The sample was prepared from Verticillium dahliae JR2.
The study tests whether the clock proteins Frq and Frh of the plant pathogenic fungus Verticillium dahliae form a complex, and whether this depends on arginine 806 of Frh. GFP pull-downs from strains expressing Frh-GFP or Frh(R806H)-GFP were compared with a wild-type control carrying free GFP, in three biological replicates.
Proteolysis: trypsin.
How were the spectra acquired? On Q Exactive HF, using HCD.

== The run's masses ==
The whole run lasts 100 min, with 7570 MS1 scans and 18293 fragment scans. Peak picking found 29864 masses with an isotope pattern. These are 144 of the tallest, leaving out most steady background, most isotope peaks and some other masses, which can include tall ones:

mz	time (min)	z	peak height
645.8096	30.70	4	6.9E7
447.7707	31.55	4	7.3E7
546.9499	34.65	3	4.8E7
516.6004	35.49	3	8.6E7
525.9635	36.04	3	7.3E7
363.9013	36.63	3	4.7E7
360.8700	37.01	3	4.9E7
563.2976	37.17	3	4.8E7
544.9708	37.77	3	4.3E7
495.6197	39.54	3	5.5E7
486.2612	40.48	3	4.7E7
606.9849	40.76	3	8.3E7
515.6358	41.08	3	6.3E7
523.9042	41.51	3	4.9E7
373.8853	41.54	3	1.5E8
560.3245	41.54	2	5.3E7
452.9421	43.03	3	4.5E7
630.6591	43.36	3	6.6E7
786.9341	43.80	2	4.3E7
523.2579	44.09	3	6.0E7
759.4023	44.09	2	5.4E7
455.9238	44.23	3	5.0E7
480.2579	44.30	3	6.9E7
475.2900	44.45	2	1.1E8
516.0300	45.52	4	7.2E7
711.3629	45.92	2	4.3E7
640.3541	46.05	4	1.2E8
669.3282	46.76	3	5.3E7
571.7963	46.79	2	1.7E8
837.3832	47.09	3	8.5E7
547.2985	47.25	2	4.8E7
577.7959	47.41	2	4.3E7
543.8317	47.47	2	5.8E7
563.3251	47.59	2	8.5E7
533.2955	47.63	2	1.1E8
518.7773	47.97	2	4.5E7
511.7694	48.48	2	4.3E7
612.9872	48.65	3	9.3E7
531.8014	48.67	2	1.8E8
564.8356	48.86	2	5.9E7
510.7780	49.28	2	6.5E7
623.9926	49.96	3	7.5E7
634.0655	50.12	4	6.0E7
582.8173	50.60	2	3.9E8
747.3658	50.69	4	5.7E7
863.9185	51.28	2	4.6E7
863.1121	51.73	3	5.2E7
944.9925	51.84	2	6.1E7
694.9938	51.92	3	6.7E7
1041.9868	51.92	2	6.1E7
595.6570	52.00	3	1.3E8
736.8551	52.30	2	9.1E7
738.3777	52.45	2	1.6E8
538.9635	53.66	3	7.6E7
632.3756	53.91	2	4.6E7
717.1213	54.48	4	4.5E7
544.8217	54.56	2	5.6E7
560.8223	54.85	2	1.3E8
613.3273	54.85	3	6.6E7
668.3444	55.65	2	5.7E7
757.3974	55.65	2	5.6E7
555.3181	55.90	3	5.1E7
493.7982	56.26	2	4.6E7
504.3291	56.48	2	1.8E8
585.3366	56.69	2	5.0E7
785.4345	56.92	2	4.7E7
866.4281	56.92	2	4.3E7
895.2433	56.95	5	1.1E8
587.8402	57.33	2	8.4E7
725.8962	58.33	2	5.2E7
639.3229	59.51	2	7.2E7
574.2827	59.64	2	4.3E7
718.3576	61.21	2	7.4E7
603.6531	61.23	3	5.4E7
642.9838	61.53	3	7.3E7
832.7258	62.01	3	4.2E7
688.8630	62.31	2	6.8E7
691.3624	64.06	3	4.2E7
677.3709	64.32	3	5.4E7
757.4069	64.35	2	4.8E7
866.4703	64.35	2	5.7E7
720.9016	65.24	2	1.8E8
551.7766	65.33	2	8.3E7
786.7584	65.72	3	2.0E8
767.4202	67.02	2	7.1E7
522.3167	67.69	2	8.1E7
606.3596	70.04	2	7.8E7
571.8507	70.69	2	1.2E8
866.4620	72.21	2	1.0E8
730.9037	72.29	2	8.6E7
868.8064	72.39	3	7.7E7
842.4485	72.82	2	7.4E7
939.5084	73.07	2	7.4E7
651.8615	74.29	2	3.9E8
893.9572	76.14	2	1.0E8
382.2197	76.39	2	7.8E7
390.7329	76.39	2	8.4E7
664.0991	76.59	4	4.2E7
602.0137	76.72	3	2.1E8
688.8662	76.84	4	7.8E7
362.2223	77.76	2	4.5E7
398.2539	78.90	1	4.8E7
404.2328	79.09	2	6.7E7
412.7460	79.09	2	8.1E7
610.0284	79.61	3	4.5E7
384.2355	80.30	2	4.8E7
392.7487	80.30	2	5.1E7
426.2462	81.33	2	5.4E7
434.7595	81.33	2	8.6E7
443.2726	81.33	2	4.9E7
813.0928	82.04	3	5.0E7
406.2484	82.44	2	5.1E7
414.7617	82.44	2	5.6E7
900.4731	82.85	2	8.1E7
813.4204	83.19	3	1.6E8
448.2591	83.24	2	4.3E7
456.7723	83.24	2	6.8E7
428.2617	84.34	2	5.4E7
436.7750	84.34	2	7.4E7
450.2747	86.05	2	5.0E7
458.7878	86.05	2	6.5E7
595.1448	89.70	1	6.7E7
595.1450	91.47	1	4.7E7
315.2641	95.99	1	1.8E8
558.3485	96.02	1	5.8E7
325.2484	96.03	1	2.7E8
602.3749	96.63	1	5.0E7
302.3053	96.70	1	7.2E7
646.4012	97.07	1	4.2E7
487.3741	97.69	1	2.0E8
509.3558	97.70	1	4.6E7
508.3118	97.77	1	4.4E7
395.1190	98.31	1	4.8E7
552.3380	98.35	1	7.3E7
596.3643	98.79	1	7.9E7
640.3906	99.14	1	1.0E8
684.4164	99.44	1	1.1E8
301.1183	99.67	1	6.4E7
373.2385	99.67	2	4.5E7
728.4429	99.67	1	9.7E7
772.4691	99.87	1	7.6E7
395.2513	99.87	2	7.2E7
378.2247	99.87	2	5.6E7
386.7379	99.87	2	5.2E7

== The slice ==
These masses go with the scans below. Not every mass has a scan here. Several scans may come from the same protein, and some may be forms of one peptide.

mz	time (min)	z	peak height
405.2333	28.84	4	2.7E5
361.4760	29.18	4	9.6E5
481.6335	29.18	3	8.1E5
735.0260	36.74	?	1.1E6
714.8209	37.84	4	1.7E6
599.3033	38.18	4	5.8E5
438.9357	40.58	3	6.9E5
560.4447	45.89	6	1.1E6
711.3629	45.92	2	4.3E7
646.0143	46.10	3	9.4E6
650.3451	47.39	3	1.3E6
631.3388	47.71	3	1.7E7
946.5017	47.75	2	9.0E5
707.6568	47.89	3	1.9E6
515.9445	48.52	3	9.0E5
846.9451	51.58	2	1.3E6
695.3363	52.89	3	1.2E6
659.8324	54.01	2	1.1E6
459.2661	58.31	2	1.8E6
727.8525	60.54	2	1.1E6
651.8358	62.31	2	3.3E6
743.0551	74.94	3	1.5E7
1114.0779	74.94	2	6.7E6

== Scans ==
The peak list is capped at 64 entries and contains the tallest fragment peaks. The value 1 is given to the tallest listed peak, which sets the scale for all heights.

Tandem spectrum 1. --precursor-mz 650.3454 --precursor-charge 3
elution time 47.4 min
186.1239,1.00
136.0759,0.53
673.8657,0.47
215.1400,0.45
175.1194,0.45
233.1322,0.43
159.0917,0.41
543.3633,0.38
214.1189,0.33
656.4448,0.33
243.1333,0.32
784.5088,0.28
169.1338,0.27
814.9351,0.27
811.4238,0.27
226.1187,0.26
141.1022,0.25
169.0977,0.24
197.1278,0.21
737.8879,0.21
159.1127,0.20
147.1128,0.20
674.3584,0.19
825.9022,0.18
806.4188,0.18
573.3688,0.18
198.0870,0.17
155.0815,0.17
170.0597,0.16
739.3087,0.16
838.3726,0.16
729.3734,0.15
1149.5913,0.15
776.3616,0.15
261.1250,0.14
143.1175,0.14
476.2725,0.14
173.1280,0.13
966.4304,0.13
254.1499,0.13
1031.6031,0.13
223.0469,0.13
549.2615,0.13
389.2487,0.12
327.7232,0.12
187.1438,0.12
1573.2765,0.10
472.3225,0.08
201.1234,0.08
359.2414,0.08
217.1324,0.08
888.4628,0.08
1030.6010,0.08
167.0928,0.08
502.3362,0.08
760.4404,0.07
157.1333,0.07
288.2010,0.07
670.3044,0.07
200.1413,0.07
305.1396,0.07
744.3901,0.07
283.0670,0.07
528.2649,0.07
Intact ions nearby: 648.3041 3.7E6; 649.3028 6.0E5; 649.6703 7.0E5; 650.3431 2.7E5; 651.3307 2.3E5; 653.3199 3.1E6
Shortlist:
1. [Carbamidomethyl]-DDVHQSVQAQQLALALR, probability 0.45
2. DDVH[Carbamidomethyl]QSVQAQQLALALR, probability 0.15
The site of the modification is ambiguous.
Protein: 5-methyltetrahydropteroyltriglutamate--homocysteine S-methyltransferase (BJF96_g7492, A0A2J8FR33), if the peptide is right
Assignments (top candidate): {"y1+": 175.1194, "y5+": 543.3633, "y6+": 656.4448, "y7+": 784.5088, "b6+": 739.3087, "b7+": 838.3726, "b8+": 966.4304, "y4+": 472.3225, "y3+": 359.2414, "y2+": 288.2010}

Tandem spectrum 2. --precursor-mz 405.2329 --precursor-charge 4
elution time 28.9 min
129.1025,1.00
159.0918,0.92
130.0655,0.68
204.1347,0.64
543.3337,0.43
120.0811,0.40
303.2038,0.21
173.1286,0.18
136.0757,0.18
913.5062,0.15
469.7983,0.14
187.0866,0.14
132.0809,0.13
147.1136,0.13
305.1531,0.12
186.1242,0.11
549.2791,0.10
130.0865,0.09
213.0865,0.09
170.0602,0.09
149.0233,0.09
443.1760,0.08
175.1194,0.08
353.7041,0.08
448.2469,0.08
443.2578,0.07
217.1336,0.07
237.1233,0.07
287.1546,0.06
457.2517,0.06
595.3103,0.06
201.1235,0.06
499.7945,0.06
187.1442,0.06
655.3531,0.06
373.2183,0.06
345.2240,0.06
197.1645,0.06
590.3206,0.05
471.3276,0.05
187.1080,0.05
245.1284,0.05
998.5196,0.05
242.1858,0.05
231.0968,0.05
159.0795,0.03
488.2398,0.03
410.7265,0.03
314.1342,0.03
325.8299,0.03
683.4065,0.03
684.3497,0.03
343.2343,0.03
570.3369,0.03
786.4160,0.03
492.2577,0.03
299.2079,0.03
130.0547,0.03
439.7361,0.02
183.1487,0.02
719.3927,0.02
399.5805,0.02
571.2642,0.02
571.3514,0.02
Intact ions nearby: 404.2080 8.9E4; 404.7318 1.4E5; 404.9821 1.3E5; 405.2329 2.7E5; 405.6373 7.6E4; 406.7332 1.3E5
Shortlist:
1. KTLKPDTEIWTVGK via the M+2 peak, probability 0.99
Protein: CENP-V/GFA domain-containing protein (BJF96_g9300, A0A2J8DU20)
Assignments: {"y1-H2O+": 129.1025, "immonium W": 159.0918, "y2+": 204.1347, "y3+": 303.2038, "b8+": 913.5062, "y1+": 147.1136, "y2-H2O+": 186.1242, "y1-NH3+": 130.0865, "internal PDTE": 443.1760, "b8-H2O++": 448.2469, "y5-NH3++": 287.1546, "b8++": 457.2517, "y5+": 590.3206, "b4+": 471.3276, "y2-NH3+": 187.1080, "internal PDT": 314.1342, "b6+": 683.4065, "b3+": 343.2343}

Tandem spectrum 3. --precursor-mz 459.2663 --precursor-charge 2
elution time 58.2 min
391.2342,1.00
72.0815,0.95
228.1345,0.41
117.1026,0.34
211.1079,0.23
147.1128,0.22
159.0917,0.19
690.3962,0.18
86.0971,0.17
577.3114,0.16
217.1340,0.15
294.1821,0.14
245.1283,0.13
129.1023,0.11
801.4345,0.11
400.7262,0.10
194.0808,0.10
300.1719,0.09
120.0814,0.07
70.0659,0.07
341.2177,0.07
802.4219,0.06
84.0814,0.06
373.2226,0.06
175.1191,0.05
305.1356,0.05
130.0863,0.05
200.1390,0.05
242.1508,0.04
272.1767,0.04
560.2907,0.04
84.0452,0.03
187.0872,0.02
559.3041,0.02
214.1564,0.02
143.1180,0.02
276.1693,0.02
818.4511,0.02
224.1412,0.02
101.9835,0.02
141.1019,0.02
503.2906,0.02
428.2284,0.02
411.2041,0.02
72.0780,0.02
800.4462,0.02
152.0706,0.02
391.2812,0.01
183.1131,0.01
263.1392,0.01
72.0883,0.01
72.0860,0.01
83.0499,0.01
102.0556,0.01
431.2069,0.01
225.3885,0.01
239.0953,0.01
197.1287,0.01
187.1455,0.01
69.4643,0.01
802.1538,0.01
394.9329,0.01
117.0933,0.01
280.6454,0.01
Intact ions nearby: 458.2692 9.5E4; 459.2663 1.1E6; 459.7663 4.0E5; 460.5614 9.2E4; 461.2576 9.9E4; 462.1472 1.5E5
Shortlist:
1. VQLWPFK, probability 0.99
Protein: YCII-related domain-containing protein (BJF96_g2628, A0A2J8DCP0)
Assignments: {"y3+": 391.2342, "immonium V": 72.0815, "b2+": 228.1345, "b2-NH3+": 211.1079, "y1+": 147.1128, "immonium W": 159.0917, "y5+": 690.3962, "immonium L/I": 86.0971, "y4+": 577.3114, "internal PF-CO": 217.1340, "y2+": 294.1821, "internal PF": 245.1283, "y1-H2O+": 129.1023, "y6-NH3+": 801.4345, "internal LW": 300.1719, "immonium F": 120.0814, "immonium P": 70.0659, "b3+": 341.2177, "immonium K-NH3": 84.0814, "y3-H2O+": 373.2226, "y1-NH3+": 130.0863, "a2+": 200.1390, "internal QL": 242.1508, "internal LW-CO": 272.1767, "y4-NH3+": 560.2907, "immonium Q-NH3": 84.0452, "y4-H2O+": 559.3041, "internal QL-CO": 214.1564, "y2-H2O+": 276.1693, "y6+": 818.4511, "internal QLW": 428.2284, "internal WPF": 431.2069, "y4-NH3++": 280.6454}

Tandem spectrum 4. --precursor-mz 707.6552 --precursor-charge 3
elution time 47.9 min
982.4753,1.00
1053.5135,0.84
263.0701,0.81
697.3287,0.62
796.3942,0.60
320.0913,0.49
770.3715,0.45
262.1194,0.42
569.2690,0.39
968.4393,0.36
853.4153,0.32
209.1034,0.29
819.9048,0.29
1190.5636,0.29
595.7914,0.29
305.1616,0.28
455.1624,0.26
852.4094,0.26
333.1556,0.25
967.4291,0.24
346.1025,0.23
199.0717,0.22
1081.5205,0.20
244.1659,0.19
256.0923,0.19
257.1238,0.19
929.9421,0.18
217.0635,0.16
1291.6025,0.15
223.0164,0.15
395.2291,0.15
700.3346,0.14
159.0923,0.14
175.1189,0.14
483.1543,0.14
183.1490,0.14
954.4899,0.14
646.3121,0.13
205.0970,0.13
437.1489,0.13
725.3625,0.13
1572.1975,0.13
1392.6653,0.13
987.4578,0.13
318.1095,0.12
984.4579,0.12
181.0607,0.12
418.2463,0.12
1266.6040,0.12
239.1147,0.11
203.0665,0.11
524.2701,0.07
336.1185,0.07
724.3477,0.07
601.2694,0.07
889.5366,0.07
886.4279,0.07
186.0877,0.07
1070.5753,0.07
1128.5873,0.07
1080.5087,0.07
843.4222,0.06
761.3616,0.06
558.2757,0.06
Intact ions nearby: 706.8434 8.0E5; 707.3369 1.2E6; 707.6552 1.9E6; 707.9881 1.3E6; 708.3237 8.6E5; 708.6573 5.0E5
Shortlist:
1. M[Oxidation]DGYVFTTHAWVQSYGSR, probability 0.99
Protein: 5-methyltetrahydropteroyltriglutamate--homocysteine S-methyltransferase (BJF96_g7492, A0A2J8FR33)
Assignments: {"y8+": 982.4753, "y9+": 1053.5135, "b2+": 263.0701, "y6+": 697.3287, "y7+": 796.3942, "b3+": 320.0913, "y13++": 770.3715, "y5+": 569.2690, "internal HA": 209.1034, "y14++": 819.9048, "y10+": 1190.5636, "y10++": 595.7914, "a4+": 455.1624, "b2-CH4SO+": 199.0717, "b3-CH4SO+": 256.0923, "y16++": 929.9421, "immonium W": 159.0923, "y1+": 175.1189, "b4+": 483.1543, "y11++": 646.3121, "y12+": 1392.6653, "y17++": 987.4578, "internal TH": 239.1147, "internal DGY": 336.1185, "y13-H2O++": 761.3616}

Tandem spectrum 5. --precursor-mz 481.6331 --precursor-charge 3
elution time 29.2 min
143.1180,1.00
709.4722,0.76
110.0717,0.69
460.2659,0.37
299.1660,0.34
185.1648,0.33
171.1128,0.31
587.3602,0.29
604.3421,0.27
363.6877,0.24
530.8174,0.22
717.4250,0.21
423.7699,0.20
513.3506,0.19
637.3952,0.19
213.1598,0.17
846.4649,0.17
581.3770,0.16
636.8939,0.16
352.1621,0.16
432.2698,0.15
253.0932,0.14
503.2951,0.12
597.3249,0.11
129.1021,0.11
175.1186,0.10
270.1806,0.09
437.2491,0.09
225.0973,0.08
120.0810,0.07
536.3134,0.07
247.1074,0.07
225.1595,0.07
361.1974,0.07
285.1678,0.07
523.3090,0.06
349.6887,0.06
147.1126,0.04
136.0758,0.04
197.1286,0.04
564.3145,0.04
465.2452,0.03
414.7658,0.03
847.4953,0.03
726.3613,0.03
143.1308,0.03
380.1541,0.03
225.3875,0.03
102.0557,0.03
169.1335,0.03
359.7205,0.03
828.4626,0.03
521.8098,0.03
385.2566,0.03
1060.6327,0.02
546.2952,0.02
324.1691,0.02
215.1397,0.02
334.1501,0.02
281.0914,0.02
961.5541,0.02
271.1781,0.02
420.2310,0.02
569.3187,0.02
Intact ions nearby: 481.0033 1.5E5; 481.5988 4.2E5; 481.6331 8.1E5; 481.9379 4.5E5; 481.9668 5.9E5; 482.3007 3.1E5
Shortlist:
1. GIVIVDHPVPLRK, probability 0.99
Protein: DHHA2 domain-containing protein (BJF96_g2583, A0A2J8F7H4)
Assignments: {"a2+": 143.1180, "y6+": 709.4722, "immonium H": 110.0717, "internal IV-CO": 185.1648, "b2+": 171.1128, "y10++": 587.3602, "y9++": 530.8174, "y7++": 423.7699, "y4+": 513.3506, "y11++ M+1": 637.3952, "internal IV": 213.1598, "y11++": 636.8939, "internal VDH": 352.1621, "internal DH": 253.0932, "y1-H2O+": 129.1021, "b3+": 270.1806, "internal DH-CO": 225.0973, "y1+": 147.1126, "internal PV": 197.1286, "internal IVDH": 465.2452, "internal PV-CO": 169.1335, "y9-H2O++": 521.8098, "y9+": 1060.6327, "y8+": 961.5541}
Probably mixed in: RFGVHELTSQLR, 3+, precursor 481.60. Ions: y1+ 175.1186, b3+ 361.1974, b4+ 460.2659, y4+ 503.2951, b5+ 597.3249, y5+ 604.3421, y6+ 717.4250, y7+ 846.4649

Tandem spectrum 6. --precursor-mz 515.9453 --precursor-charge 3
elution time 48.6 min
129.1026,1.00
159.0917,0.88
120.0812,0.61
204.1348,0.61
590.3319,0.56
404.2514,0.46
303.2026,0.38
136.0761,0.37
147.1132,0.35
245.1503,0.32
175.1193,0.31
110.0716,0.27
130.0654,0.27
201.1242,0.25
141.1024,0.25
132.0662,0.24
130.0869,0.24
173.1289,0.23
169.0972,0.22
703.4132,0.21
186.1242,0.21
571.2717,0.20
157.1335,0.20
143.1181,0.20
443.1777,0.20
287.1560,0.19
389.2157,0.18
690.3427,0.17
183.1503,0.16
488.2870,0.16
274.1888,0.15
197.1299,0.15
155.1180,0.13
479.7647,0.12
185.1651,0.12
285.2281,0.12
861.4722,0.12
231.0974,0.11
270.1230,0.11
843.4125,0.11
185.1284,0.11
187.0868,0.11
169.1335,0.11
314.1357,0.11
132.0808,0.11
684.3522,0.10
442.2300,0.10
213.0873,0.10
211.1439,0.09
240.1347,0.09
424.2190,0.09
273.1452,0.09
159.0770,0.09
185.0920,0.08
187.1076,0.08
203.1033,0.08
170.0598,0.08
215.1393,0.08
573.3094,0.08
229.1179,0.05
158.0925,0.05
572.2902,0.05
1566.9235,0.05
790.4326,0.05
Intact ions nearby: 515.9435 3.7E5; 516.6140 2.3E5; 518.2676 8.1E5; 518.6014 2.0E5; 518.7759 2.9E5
Shortlist:
1. TLK[Carboxymethyl]PDTEIWTVGK, probability 0.65
Protein: CENP-V/GFA domain-containing protein (BJF96_g9300, A0A2J8DU20), if the peptide is right
Assignments: {"y1-H2O+": 129.1026, "immonium W": 159.0917, "y2+": 204.1348, "y5+": 590.3319, "y4+": 404.2514, "y3+": 303.2026, "y1+": 147.1132, "b3++": 201.1242, "y1-NH3+": 130.0869, "y6+": 703.4132, "y2-H2O+": 186.1242, "internal PDTE": 443.1777, "y5-NH3++": 287.1560, "b2-H2O+": 197.1299, "b7+": 843.4125, "internal PDT": 314.1357, "y2-NH3+": 187.1076, "b2+": 215.1393, "y5-NH3+": 573.3094}

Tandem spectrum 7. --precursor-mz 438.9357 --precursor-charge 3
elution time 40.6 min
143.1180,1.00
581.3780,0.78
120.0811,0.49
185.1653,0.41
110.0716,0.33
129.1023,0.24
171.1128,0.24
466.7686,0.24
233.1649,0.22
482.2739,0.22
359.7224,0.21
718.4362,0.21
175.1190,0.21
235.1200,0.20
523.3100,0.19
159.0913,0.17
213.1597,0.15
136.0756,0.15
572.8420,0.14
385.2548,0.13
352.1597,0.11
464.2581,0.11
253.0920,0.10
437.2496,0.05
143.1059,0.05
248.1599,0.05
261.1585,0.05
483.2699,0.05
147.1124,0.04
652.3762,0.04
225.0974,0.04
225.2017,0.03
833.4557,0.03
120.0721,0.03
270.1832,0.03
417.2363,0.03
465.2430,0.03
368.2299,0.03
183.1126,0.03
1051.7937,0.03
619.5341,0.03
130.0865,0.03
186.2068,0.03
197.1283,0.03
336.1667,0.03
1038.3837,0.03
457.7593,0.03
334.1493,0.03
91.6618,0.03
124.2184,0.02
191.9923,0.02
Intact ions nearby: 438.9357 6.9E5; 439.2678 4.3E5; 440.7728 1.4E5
Compared with scan 5, this peptide measures about 128.09 Da lighter. The peaks in common include scan 5's b2+ and b3+. Moved by the same mass, divided by the ion's charge: scan 5's y4+ to 385.2548 (y3+ here), y6+ to 581.3780 (y5+ here), y7++ to 359.7224 (y6++ here), y8+ to 833.4557 (y7+ here), y9++ to 466.7686 (y8++ here).
Shortlist:
1. GIVIVDHPVPLR, probability 0.99
Protein: DHHA2 domain-containing protein (BJF96_g2583, A0A2J8F7H4)
Assignments: {"a2+": 143.1180, "y5+": 581.3780, "internal IV-CO": 185.1653, "immonium H": 110.0716, "b2+": 171.1128, "y8++": 466.7686, "y6++": 359.7224, "y6+": 718.4362, "y1+": 175.1190, "internal HP": 235.1200, "y9++": 523.3100, "internal IV": 213.1597, "y10++": 572.8420, "y3+": 385.2548, "internal VDH": 352.1597, "internal DH": 253.0920, "internal DH-CO": 225.0974, "y7+": 833.4557, "b3+": 270.1832, "y7++": 417.2363, "internal IVDH": 465.2430, "y3-NH3+": 368.2299, "internal PV": 197.1283, "y8-H2O++": 457.7593}

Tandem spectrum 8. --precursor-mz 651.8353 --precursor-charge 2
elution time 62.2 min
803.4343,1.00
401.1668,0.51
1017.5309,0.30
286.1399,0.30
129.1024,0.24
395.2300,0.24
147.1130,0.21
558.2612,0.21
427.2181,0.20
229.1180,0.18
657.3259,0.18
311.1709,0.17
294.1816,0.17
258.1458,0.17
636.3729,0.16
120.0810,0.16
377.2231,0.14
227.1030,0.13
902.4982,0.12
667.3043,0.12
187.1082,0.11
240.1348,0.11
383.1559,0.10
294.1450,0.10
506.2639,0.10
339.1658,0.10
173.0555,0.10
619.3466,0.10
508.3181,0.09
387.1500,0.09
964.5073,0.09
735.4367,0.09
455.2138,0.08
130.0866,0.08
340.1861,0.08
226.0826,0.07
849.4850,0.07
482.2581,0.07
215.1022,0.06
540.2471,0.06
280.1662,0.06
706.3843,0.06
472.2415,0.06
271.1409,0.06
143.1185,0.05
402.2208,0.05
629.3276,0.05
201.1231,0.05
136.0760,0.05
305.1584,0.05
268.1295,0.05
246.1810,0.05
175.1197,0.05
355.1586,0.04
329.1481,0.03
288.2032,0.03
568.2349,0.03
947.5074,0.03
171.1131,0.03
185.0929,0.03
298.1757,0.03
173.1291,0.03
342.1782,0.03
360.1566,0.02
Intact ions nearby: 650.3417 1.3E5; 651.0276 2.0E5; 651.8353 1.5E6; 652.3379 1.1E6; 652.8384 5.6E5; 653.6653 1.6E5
Shortlist:
1. DGIDVPSLEMVK, probability 0.99
Protein: 5-methyltetrahydropteroyltriglutamate--homocysteine S-methyltransferase (BJF96_g7492, A0A2J8FR33)
Assignments: {"y7+": 803.4343, "b4+": 401.1668, "y9+": 1017.5309, "b3+": 286.1399, "y1-H2O+": 129.1024, "y1+": 147.1130, "internal PSLEM": 558.2612, "internal PSLE": 427.2181, "internal ID": 229.1180, "internal PSLEMV": 657.3259, "a3+": 258.1458, "y3+": 377.2231, "y8+": 902.4982, "internal DV-CO": 187.1082, "b4-H2O+": 383.1559, "y4+": 506.2639, "b2+": 173.0555, "y5+": 619.3466, "y1-NH3+": 130.0866, "internal DV": 215.1022, "internal PSL-H2O": 280.1662, "y6+": 706.3843, "internal GI-CO": 143.1185, "y7++": 402.2208, "internal SL": 201.1231, "b3-H2O+": 268.1295, "y2+": 246.1810, "internal GI": 171.1131, "internal PS": 185.0929, "internal PSL": 298.1757, "internal SL-CO": 173.1291, "internal EMV": 360.1566}

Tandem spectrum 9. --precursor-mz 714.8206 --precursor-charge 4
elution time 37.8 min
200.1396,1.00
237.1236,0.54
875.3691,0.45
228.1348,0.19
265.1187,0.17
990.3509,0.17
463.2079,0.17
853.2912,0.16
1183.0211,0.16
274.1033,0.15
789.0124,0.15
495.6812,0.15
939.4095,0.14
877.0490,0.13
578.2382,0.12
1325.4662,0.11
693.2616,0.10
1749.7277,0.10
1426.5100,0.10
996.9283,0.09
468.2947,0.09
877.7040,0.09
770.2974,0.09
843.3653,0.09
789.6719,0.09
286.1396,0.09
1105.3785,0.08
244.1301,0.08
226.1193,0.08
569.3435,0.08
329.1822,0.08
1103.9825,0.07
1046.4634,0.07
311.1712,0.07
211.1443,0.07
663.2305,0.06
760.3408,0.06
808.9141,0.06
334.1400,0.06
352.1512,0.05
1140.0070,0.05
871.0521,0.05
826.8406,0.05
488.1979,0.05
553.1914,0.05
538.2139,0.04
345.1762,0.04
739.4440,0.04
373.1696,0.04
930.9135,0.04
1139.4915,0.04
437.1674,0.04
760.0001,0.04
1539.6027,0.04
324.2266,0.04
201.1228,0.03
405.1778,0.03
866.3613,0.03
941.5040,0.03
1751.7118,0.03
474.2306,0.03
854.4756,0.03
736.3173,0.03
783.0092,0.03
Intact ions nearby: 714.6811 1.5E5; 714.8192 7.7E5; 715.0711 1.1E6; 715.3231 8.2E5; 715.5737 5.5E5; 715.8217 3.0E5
Shortlist:
1. [Carbamidomethyl]-AVTYSADVDKPLLTGYDHC[Carbamidomethyl]DDC[Carbamidomethyl]QR, probability 0.65
Protein: CENP-V/GFA domain-containing protein (BJF96_g9300, A0A2J8DU20), if the peptide is right
Assignments: {"a2+": 200.1396, "internal TY-CO": 237.1236, "y14++": 875.3691, "b2+": 228.1348, "internal TY": 265.1187, "y7+": 990.3509, "y3+": 463.2079, "y6+": 853.2912, "y20++": 1183.0211, "internal SAD": 274.1033, "y20+++": 789.0124, "y7++": 495.6812, "y15++": 939.4095, "y22+++": 877.0490, "y4+": 578.2382, "y10+": 1325.4662, "y5+": 693.2616, "y14+": 1749.7277, "y11+": 1426.5100, "y16++": 996.9283, "y12++": 770.2974, "y21+++": 843.3653, "internal ADV": 286.1396, "y8+": 1105.3785, "internal DK": 244.1301, "b3+": 329.1822, "y18++": 1103.9825, "y17++": 1046.4634, "b3-H2O+": 311.1712, "internal PL": 211.1443, "y10++": 663.2305, "b20+++": 760.3408, "internal TYS-H2O": 334.1400, "internal TYS": 352.1512, "b20++": 1140.0070, "y13++": 826.8406, "y8++": 553.1914, "internal SADV": 373.1696, "y15-NH3++": 930.9135, "y19++": 1139.4915, "internal YSAD": 437.1674, "y19+++": 760.0001, "y12+": 1539.6027, "internal PLL": 324.2266, "internal VT": 201.1228, "y14-H2O++": 866.3613, "b4-H2O+": 474.2306, "y18+++": 736.3173}

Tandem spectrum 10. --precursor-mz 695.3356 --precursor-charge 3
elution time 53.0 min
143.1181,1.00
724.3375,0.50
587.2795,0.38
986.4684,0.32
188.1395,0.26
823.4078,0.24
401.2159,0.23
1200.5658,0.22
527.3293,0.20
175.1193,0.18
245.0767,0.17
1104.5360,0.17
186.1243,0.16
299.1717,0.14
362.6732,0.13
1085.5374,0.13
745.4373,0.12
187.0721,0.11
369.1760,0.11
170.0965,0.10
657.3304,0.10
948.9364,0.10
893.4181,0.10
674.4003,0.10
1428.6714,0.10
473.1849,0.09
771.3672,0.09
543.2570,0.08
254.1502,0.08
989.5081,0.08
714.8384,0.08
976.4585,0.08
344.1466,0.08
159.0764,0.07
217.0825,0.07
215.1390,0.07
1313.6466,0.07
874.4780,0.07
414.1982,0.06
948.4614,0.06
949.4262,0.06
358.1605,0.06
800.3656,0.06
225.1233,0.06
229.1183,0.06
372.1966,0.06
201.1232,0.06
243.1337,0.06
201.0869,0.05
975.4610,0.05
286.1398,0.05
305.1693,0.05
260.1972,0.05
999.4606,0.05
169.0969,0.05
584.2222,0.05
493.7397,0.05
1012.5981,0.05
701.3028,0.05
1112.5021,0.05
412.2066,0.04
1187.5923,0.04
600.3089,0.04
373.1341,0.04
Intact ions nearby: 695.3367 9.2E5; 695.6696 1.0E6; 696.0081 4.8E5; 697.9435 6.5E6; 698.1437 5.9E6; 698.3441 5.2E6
Shortlist:
1. [Carbamidomethyl]-IQDELDLDVYVHGEPER, probability 0.70
Protein: 5-methyltetrahydropteroyltriglutamate--homocysteine S-methyltransferase (BJF96_g7492, A0A2J8FR33), if the peptide is right
Assignments: {"a1+": 143.1181, "y6+": 724.3375, "y5+": 587.2795, "y8+": 986.4684, "y7+": 823.4078, "y3+": 401.2159, "y10+": 1200.5658, "y1+": 175.1193, "internal DE": 245.0767, "b2+": 299.1717, "y6++": 362.6732, "y9+": 1085.5374, "internal GE": 187.0721, "y11++": 657.3304, "y16-NH3++": 948.9364, "y15++": 893.4181, "y12+": 1428.6714, "internal DELD": 473.1849, "y12++": 714.8384, "internal DLD": 344.1466, "internal GE-CO": 159.0764, "internal DE-CO": 217.0825, "internal EL-CO": 215.1390, "y11+": 1313.6466, "b3+": 414.1982, "internal DEL": 358.1605, "internal EL-H2O": 225.1233, "internal LD": 229.1183, "internal LD-CO": 201.1232, "internal EL": 243.1337, "b8+": 999.4606, "y8++": 493.7397, "y7++": 412.2066, "internal QDE": 373.1341}

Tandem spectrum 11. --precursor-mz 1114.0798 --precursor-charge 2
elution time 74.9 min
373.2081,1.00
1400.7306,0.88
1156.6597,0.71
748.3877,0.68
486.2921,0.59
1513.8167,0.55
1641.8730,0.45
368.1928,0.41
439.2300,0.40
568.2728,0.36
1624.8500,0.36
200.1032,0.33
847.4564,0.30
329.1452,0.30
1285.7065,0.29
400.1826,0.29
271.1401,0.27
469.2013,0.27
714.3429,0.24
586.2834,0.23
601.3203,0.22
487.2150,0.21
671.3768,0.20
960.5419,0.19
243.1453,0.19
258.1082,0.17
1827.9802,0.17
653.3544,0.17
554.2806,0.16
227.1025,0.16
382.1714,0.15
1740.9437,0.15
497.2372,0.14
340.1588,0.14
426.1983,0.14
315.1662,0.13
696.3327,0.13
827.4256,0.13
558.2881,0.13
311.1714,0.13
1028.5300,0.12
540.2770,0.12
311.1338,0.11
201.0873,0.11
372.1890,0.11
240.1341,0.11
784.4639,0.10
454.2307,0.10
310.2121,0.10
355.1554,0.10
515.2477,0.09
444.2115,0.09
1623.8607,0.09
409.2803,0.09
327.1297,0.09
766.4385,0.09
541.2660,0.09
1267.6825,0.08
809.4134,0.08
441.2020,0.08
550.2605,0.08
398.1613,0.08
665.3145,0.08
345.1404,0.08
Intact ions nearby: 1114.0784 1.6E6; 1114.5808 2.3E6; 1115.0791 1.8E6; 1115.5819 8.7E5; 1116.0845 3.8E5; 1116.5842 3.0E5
Shortlist:
1. AAGAESVQIDEPVLVFDLPEK, probability 0.99
Protein: 5-methyltetrahydropteroyltriglutamate--homocysteine S-methyltransferase (BJF96_g7492, A0A2J8FR33)
Assignments: {"y3+": 373.2081, "y12+": 1400.7306, "y10+": 1156.6597, "y6+": 748.3877, "y4+": 486.2921, "y13+": 1513.8167, "y14+": 1641.8730, "b7-H2O+": 568.2728, "y14-NH3+": 1624.8500, "b3+": 200.1032, "y7+": 847.4564, "internal AGAE": 329.1452, "y11+": 1285.7065, "b5+": 400.1826, "b4+": 271.1401, "b6-H2O+": 469.2013, "b8+": 714.3429, "b7+": 586.2834, "y5+": 601.3203, "b6+": 487.2150, "internal PVLVFD": 671.3768, "y8+": 960.5419, "a4+": 243.1453, "internal GAE": 258.1082, "y16+": 1827.9802, "internal EP": 227.1025, "b5-H2O+": 382.1714, "y15+": 1740.9437, "internal SVQ": 315.1662, "b8-H2O+": 696.3327, "b9+": 827.4256, "a7+": 558.2881, "internal AE": 201.0873, "a5+": 372.1890, "internal PVL": 310.2121, "internal ESVQ": 444.2115, "y14-H2O+": 1623.8607, "internal PVLV": 409.2803, "y11-H2O+": 1267.6825, "b9-H2O+": 809.4134, "internal GAES": 345.1404}

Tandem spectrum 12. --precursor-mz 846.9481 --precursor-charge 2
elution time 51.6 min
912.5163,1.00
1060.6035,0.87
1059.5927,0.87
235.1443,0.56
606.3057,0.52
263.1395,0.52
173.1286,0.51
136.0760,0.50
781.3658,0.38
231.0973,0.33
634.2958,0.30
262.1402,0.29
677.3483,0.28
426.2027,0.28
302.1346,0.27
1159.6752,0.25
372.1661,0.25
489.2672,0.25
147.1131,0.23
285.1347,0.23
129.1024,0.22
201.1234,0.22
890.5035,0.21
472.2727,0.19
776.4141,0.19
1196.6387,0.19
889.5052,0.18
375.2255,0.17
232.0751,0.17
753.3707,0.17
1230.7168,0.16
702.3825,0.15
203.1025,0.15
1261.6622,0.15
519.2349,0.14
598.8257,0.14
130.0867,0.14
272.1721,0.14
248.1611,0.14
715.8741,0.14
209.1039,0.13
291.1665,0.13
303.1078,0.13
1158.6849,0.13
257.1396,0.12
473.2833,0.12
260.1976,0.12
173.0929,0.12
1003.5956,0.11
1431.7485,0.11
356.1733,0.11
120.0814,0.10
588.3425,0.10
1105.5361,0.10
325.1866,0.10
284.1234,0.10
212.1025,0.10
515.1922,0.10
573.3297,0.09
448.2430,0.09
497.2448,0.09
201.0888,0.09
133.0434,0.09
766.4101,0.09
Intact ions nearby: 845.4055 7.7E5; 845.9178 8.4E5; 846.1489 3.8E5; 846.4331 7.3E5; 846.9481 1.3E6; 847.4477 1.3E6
Shortlist:
1. YVYAHFPINVNLDK, probability 0.90
Protein: Large ribosomal subunit protein uL6 alpha-beta domain-containing protein (BJF96_g2285, A0A2J8ETP8)
Assignments: {"y8+": 912.5163, "y9+ M+1": 1060.6035, "y9+": 1059.5927, "a2+": 235.1443, "a5+": 606.3057, "b2+": 263.1395, "immonium Y": 136.0760, "b6+": 781.3658, "b5+": 634.2958, "y2+": 262.1402, "b3+": 426.2027, "internal YAH": 372.1661, "y4+": 489.2672, "y1+": 147.1131, "internal HF": 285.1347, "y1-H2O+": 129.1024, "y10+": 1196.6387, "y3+": 375.2255, "a6+": 753.3707, "y6+": 702.3825, "internal YAHF": 519.2349, "y10++": 598.8257, "y1-NH3+": 130.0867, "y12++": 715.8741, "internal AH": 209.1039, "internal HF-CO": 257.1396, "b12+": 1431.7485, "internal AHF": 356.1733, "immonium F": 120.0814, "y5+": 588.3425, "b9+": 1105.5361, "internal PIN": 325.1866, "y8-NH3++": 448.2430, "b4+": 497.2448}
Probably mixed in: TEAC[Carbamidomethyl]AVGLLVAGTAETK, 2+, precursor 845.93. Ions: b2+ 231.0973, y2+ 248.1611, b3+ 302.1346, y7+ 677.3483, y8+ 776.4141, y9+ 889.5052

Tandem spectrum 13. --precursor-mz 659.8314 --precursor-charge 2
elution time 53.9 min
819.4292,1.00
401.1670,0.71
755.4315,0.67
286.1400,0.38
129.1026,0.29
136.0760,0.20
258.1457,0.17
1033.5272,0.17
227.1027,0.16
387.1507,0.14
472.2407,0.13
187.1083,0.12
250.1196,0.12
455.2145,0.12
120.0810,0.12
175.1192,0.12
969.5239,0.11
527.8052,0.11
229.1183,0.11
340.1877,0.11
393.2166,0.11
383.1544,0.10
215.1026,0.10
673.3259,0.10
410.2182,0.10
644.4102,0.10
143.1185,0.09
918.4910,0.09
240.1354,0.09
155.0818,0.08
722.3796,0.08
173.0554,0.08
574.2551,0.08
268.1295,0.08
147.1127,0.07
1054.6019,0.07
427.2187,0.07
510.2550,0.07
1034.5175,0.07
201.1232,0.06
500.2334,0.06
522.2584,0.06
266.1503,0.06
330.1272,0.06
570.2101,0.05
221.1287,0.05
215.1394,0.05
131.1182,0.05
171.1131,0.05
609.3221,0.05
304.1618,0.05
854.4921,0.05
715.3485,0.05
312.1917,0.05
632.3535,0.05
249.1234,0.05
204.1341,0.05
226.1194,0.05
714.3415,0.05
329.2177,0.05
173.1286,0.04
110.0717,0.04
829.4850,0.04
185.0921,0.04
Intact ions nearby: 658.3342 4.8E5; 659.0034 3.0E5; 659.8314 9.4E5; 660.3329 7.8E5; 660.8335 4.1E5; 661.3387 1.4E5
Relative to scan 8, this peptide measures about 15.99 Da heavier. The peaks in common include scan 8's b2+, b3+, b4+ and y1+. Shifted by that mass, divided by the ion's charge: that scan's y3+ to 393.2166, y4+ to 522.2584, y6+ to 722.3796, y7+ to 819.4292, y7++ to 410.2182.
Shortlist:
1. DGIDVPSLEM[Oxidation]VK, probability 0.99
Protein: 5-methyltetrahydropteroyltriglutamate--homocysteine S-methyltransferase (BJF96_g7492, A0A2J8FR33)
Assignments: {"y7+": 819.4292, "b4+": 401.1670, "y7-CH4SO+": 755.4315, "b3+": 286.1400, "y1-H2O+": 129.1026, "a3+": 258.1457, "y9+": 1033.5272, "a5+": 472.2407, "internal DV-CO": 187.1083, "y9-CH4SO+": 969.5239, "internal ID": 229.1183, "y3+": 393.2166, "b4-H2O+": 383.1544, "internal DV": 215.1026, "internal PSLEM[Oxidation]V": 673.3259, "y7++": 410.2182, "internal GI-CO": 143.1185, "y8+": 918.4910, "y6+": 722.3796, "b2+": 173.0554, "internal PSLEM[Oxidation]": 574.2551, "b3-H2O+": 268.1295, "y1+": 147.1127, "internal PSLE": 427.2187, "internal SL": 201.1232, "b5+": 500.2334, "y4+": 522.2584, "internal GI": 171.1131, "y3-CH4SO+": 329.2177, "internal SL-CO": 173.1286, "internal PS": 185.0921}

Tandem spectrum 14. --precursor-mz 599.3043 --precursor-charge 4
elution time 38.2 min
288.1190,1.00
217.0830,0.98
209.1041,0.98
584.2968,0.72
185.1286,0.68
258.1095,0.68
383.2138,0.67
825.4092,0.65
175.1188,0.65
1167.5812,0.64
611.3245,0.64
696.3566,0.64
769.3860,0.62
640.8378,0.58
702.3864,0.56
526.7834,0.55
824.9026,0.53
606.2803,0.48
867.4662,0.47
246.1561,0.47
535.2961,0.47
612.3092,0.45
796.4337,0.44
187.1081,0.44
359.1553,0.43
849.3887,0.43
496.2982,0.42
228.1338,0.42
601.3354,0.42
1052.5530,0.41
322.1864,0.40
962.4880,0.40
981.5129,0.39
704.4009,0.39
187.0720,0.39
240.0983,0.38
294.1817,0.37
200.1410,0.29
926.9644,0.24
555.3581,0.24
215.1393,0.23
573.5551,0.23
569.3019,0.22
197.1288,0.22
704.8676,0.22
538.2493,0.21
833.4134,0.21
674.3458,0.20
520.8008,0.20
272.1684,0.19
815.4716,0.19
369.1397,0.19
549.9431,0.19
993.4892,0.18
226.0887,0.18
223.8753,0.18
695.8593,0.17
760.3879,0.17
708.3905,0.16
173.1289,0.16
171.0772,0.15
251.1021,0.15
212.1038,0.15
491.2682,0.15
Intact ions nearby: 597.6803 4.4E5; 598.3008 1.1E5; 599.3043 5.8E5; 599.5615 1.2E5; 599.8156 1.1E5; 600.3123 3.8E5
Shortlist:
1. AITDAASVQEQLDANAK[Carbamidomethyl]DIHAR, probability 0.85
Protein: 5-methyltetrahydropteroyltriglutamate--homocysteine S-methyltransferase (BJF96_g7492, A0A2J8FR33)
Assignments: {"internal TDA": 288.1190, "internal TD": 217.0830, "internal HA": 209.1041, "y10++": 584.2968, "b2+": 185.1286, "internal QE": 258.1095, "y3+": 383.2138, "y14-NH3++ M+1": 825.4092, "y1+": 175.1188, "y10+": 1167.5812, "y5+": 611.3245, "y12-NH3++": 696.3566, "y13++": 769.3860, "y11++": 640.8378, "y9++": 526.7834, "y14-NH3++": 824.9026, "y7+": 867.4662, "y2+": 246.1561, "y6+": 796.4337, "internal SV": 187.1081, "internal TDAA": 359.1553, "y4+": 496.2982, "internal VQ": 228.1338, "y9+": 1052.5530, "internal IHA": 322.1864, "y8+": 981.5129, "internal DA": 187.0720, "internal QE-H2O": 240.0983, "internal VQ-CO": 200.1410, "internal IT": 215.1393, "internal IT-H2O": 197.1288, "y12++": 704.8676, "y14++": 833.4134, "y12-H2O++": 695.8593, "y13-H2O++": 760.3879, "y8++": 491.2682}

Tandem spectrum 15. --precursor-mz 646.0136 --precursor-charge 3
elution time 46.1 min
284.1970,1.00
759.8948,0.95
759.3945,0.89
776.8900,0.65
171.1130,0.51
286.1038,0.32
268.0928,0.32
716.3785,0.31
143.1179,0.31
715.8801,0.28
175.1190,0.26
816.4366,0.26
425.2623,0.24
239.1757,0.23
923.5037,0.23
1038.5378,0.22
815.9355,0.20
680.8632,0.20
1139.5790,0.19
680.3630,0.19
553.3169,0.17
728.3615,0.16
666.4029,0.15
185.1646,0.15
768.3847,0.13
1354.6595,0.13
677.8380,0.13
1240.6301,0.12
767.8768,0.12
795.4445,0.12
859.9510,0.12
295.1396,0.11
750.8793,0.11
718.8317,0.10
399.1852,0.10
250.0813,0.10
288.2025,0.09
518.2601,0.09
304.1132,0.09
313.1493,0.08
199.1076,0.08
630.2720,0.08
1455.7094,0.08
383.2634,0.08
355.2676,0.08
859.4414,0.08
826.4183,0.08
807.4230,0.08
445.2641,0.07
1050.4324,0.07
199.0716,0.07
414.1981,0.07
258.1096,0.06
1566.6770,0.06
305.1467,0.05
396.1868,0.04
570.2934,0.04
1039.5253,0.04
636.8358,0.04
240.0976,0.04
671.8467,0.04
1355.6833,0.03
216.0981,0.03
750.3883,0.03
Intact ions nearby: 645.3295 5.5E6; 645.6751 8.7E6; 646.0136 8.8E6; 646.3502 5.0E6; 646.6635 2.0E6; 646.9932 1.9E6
Shortlist: unassigned

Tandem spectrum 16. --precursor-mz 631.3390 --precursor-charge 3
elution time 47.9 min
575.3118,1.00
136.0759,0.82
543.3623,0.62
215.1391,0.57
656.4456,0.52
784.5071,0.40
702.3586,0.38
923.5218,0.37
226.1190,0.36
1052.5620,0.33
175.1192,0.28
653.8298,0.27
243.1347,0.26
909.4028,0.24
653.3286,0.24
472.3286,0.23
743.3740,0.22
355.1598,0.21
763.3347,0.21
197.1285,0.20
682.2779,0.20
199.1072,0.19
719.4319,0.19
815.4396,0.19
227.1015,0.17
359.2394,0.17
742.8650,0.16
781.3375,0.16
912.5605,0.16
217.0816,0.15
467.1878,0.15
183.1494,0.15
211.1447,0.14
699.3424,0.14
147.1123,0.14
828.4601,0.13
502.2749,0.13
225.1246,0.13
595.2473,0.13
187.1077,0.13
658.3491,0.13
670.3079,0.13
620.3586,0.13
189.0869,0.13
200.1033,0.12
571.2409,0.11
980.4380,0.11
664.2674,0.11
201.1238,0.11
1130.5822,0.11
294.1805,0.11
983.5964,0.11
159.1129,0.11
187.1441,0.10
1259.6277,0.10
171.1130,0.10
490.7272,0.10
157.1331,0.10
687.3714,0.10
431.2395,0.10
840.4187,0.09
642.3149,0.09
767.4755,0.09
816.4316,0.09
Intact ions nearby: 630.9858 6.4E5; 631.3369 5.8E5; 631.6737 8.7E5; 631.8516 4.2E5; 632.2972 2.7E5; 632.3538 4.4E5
Shortlist:
1. DDVHQSVQAQQLALALR, probability 0.99
Protein: 5-methyltetrahydropteroyltriglutamate--homocysteine S-methyltransferase (BJF96_g7492, A0A2J8FR33)
Assignments: {"y5+": 543.3623, "y6+": 656.4456, "y7+": 784.5071, "y1+": 175.1192, "b8+": 909.4028, "y4+": 472.3286, "b7-H2O+": 763.3347, "b6+": 682.2779, "y3+": 359.2394, "b7+": 781.3375, "y8+": 912.5605, "b4+": 467.1878, "b5+": 595.2473, "b9+": 980.4380, "b6-H2O+": 664.2674, "y9+": 983.5964, "b9++": 490.7272, "y7-NH3+": 767.4755}

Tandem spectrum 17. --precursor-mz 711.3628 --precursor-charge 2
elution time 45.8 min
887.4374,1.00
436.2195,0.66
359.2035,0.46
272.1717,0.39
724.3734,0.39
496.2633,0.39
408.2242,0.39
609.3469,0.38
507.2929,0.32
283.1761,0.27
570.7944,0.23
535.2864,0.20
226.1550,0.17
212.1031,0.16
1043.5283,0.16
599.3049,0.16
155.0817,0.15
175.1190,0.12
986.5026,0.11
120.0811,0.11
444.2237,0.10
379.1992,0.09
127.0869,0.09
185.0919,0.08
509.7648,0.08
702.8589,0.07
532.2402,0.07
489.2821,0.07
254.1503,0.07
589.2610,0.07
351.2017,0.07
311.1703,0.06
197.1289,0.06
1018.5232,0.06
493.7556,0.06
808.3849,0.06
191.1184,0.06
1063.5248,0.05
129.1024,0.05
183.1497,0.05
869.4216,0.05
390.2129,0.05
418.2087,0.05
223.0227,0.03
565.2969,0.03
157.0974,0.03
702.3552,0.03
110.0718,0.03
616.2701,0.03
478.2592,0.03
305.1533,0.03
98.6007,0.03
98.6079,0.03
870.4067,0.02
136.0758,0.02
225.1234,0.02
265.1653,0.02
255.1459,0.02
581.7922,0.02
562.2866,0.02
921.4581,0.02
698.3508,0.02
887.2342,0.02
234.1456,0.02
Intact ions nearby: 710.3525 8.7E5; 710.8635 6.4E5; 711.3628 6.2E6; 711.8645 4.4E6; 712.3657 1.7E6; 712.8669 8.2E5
Shortlist:
1. [Gln->pyro-Glu]-QIGPGVYDIHSPR, probability 0.99
Protein: 5-methyltetrahydropteroyltriglutamate--homocysteine S-methyltransferase (BJF96_g7492, A0A2J8FR33)
Assignments: {"y7+": 887.4374, "b5+": 436.2195, "y3+": 359.2035, "y2+": 272.1717, "y6+": 724.3734, "y4+": 496.2633, "a5+": 408.2242, "y5+": 609.3469, "a6+": 507.2929, "y10++": 570.7944, "b6+": 535.2864, "internal GPG": 212.1031, "y9+": 1043.5283, "y11++": 599.3049, "internal GP": 155.0817, "y1+": 175.1190, "y8+": 986.5026, "y7++": 444.2237, "b4+": 379.1992, "internal GP-CO": 127.0869, "internal SP": 185.0919, "internal PGVYD": 532.2402, "a3+": 254.1503, "a4+": 351.2017, "internal GPGV": 311.1703, "a2+": 197.1289, "y8++": 493.7556, "b10+": 1063.5248, "internal GV-CO": 129.1024, "y7-H2O+": 869.4216, "b5-H2O+": 418.2087, "internal GV": 157.0974, "p-H2O++": 702.3552, "immonium H": 110.0718, "y7-NH3+": 870.4067, "immonium Y": 136.0758, "b2+": 225.1234, "y2-NH3+": 255.1459, "b7+": 698.3508}

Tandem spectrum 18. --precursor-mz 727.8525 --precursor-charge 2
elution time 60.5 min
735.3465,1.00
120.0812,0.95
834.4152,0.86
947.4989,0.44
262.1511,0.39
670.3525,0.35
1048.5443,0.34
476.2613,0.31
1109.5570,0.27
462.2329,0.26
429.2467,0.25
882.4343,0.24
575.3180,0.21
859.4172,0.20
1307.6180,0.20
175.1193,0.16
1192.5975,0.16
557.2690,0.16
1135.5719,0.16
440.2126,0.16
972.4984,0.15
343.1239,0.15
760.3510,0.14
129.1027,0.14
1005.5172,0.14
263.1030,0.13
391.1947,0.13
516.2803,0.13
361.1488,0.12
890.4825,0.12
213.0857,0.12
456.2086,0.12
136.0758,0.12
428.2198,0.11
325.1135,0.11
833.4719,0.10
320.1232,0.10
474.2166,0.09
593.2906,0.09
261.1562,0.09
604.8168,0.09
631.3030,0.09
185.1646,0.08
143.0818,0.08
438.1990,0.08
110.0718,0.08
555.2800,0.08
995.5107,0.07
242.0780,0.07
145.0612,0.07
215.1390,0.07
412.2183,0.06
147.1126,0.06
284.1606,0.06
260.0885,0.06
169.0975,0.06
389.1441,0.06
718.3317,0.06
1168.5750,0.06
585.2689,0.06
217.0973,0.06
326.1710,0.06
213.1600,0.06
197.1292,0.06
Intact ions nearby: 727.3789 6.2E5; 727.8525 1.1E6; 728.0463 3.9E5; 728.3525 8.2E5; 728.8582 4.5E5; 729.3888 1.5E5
Shortlist:
1. FN[Deamidated]GSTLVC[Carbamidomethyl]LAESR, probability 0.99
Protein: YCII-related domain-containing protein (BJF96_g2628, A0A2J8DCP0)
Assignments: {"y6+": 735.3465, "immonium F": 120.0812, "y7+": 834.4152, "y8+": 947.4989, "y2+": 262.1511, "y9+": 1048.5443, "y4+": 462.2329, "y5+": 575.3180, "y12+": 1307.6180, "y1+": 175.1193, "y11+": 1192.5975, "y10+": 1135.5719, "b2+": 263.1030, "y3+": 391.1947, "b3+": 320.1232, "internal LV-CO": 185.1646, "internal N[Deamidated]GS-H2O": 242.0780, "internal GS": 145.0612, "internal TL": 215.1390, "internal N[Deamidated]GS": 260.0885, "b4-H2O+": 389.1441, "internal LV": 213.1600, "internal TL-H2O": 197.1292}

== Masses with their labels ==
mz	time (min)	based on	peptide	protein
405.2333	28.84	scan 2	KTLKPDTEIWTVGK via the M+2 peak	CENP-V/GFA domain-containing protein (A0A2J8DU20)
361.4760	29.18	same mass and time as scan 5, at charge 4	GIVIVDHPVPLRK	DHHA2 domain-containing protein (A0A2J8F7H4)
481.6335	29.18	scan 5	GIVIVDHPVPLRK	DHHA2 domain-containing protein (A0A2J8F7H4)
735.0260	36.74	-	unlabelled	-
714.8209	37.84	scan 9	[Carbamidomethyl]-AVTYSADVDKPLLTGYDHC[Carbamidomethyl]DDC[Carbamidomethyl]QR (uncertain)	CENP-V/GFA domain-containing protein (A0A2J8DU20), if the peptide is right
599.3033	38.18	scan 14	AITDAASVQEQLDANAK[Carbamidomethyl]DIHAR	5-methyltetrahydropteroyltriglutamate--homocysteine S-methyltransferase (A0A2J8FR33)
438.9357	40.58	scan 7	GIVIVDHPVPLR	DHHA2 domain-containing protein (A0A2J8F7H4)
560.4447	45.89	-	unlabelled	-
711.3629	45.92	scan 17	[Gln->pyro-Glu]-QIGPGVYDIHSPR	5-methyltetrahydropteroyltriglutamate--homocysteine S-methyltransferase (A0A2J8FR33)
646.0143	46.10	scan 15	unlabelled	-
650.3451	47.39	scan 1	[Carbamidomethyl]-DDVHQSVQAQQLALALR (only a guess)	5-methyltetrahydropteroyltriglutamate--homocysteine S-methyltransferase (A0A2J8FR33), if the peptide is right
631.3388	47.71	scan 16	DDVHQSVQAQQLALALR	5-methyltetrahydropteroyltriglutamate--homocysteine S-methyltransferase (A0A2J8FR33)
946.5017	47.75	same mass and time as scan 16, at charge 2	DDVHQSVQAQQLALALR	5-methyltetrahydropteroyltriglutamate--homocysteine S-methyltransferase (A0A2J8FR33)
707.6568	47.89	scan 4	M[Oxidation]DGYVFTTHAWVQSYGSR	5-methyltetrahydropteroyltriglutamate--homocysteine S-methyltransferase (A0A2J8FR33)
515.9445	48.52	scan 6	TLK[Carboxymethyl]PDTEIWTVGK (uncertain)	CENP-V/GFA domain-containing protein (A0A2J8DU20), if the peptide is right
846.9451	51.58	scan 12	YVYAHFPINVNLDK	Large ribosomal subunit protein uL6 alpha-beta domain-containing protein (A0A2J8ETP8)
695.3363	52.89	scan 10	[Carbamidomethyl]-IQDELDLDVYVHGEPER (uncertain)	5-methyltetrahydropteroyltriglutamate--homocysteine S-methyltransferase (A0A2J8FR33), if the peptide is right
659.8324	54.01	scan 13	DGIDVPSLEM[Oxidation]VK	5-methyltetrahydropteroyltriglutamate--homocysteine S-methyltransferase (A0A2J8FR33)
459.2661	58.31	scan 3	VQLWPFK	YCII-related domain-containing protein (A0A2J8DCP0)
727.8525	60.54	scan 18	FN[Deamidated]GSTLVC[Carbamidomethyl]LAESR	YCII-related domain-containing protein (A0A2J8DCP0)
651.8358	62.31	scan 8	DGIDVPSLEMVK	5-methyltetrahydropteroyltriglutamate--homocysteine S-methyltransferase (A0A2J8FR33)
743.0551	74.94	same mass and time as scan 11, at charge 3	AAGAESVQIDEPVLVFDLPEK	5-methyltetrahydropteroyltriglutamate--homocysteine S-methyltransferase (A0A2J8FR33)
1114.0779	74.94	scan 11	AAGAESVQIDEPVLVFDLPEK	5-methyltetrahydropteroyltriglutamate--homocysteine S-methyltransferase (A0A2J8FR33)

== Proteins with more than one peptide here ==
- Scans 3 and 18: 2 peptides of YCII-related domain-containing protein (BJF96_g2628, A0A2J8DCP0). These scans cover residues 92-104 and 127-133 of its 142 residues.
- Scans 4, 8, 11, 13, 14, 16 and 17: 6 peptides of 5-methyltetrahydropteroyltriglutamate--homocysteine S-methyltransferase (BJF96_g7492, A0A2J8FR33). These scans cover residues 104-115, 200-220, 368-389, 506-523, 576-592 and 696-708 of its 770 residues. Scans 1 and 10 may belong here too.
- Scans 5 and 7: 2 peptides of DHHA2 domain-containing protein (BJF96_g2583, A0A2J8F7H4). These scans cover residues 165-177 of its 458 residues.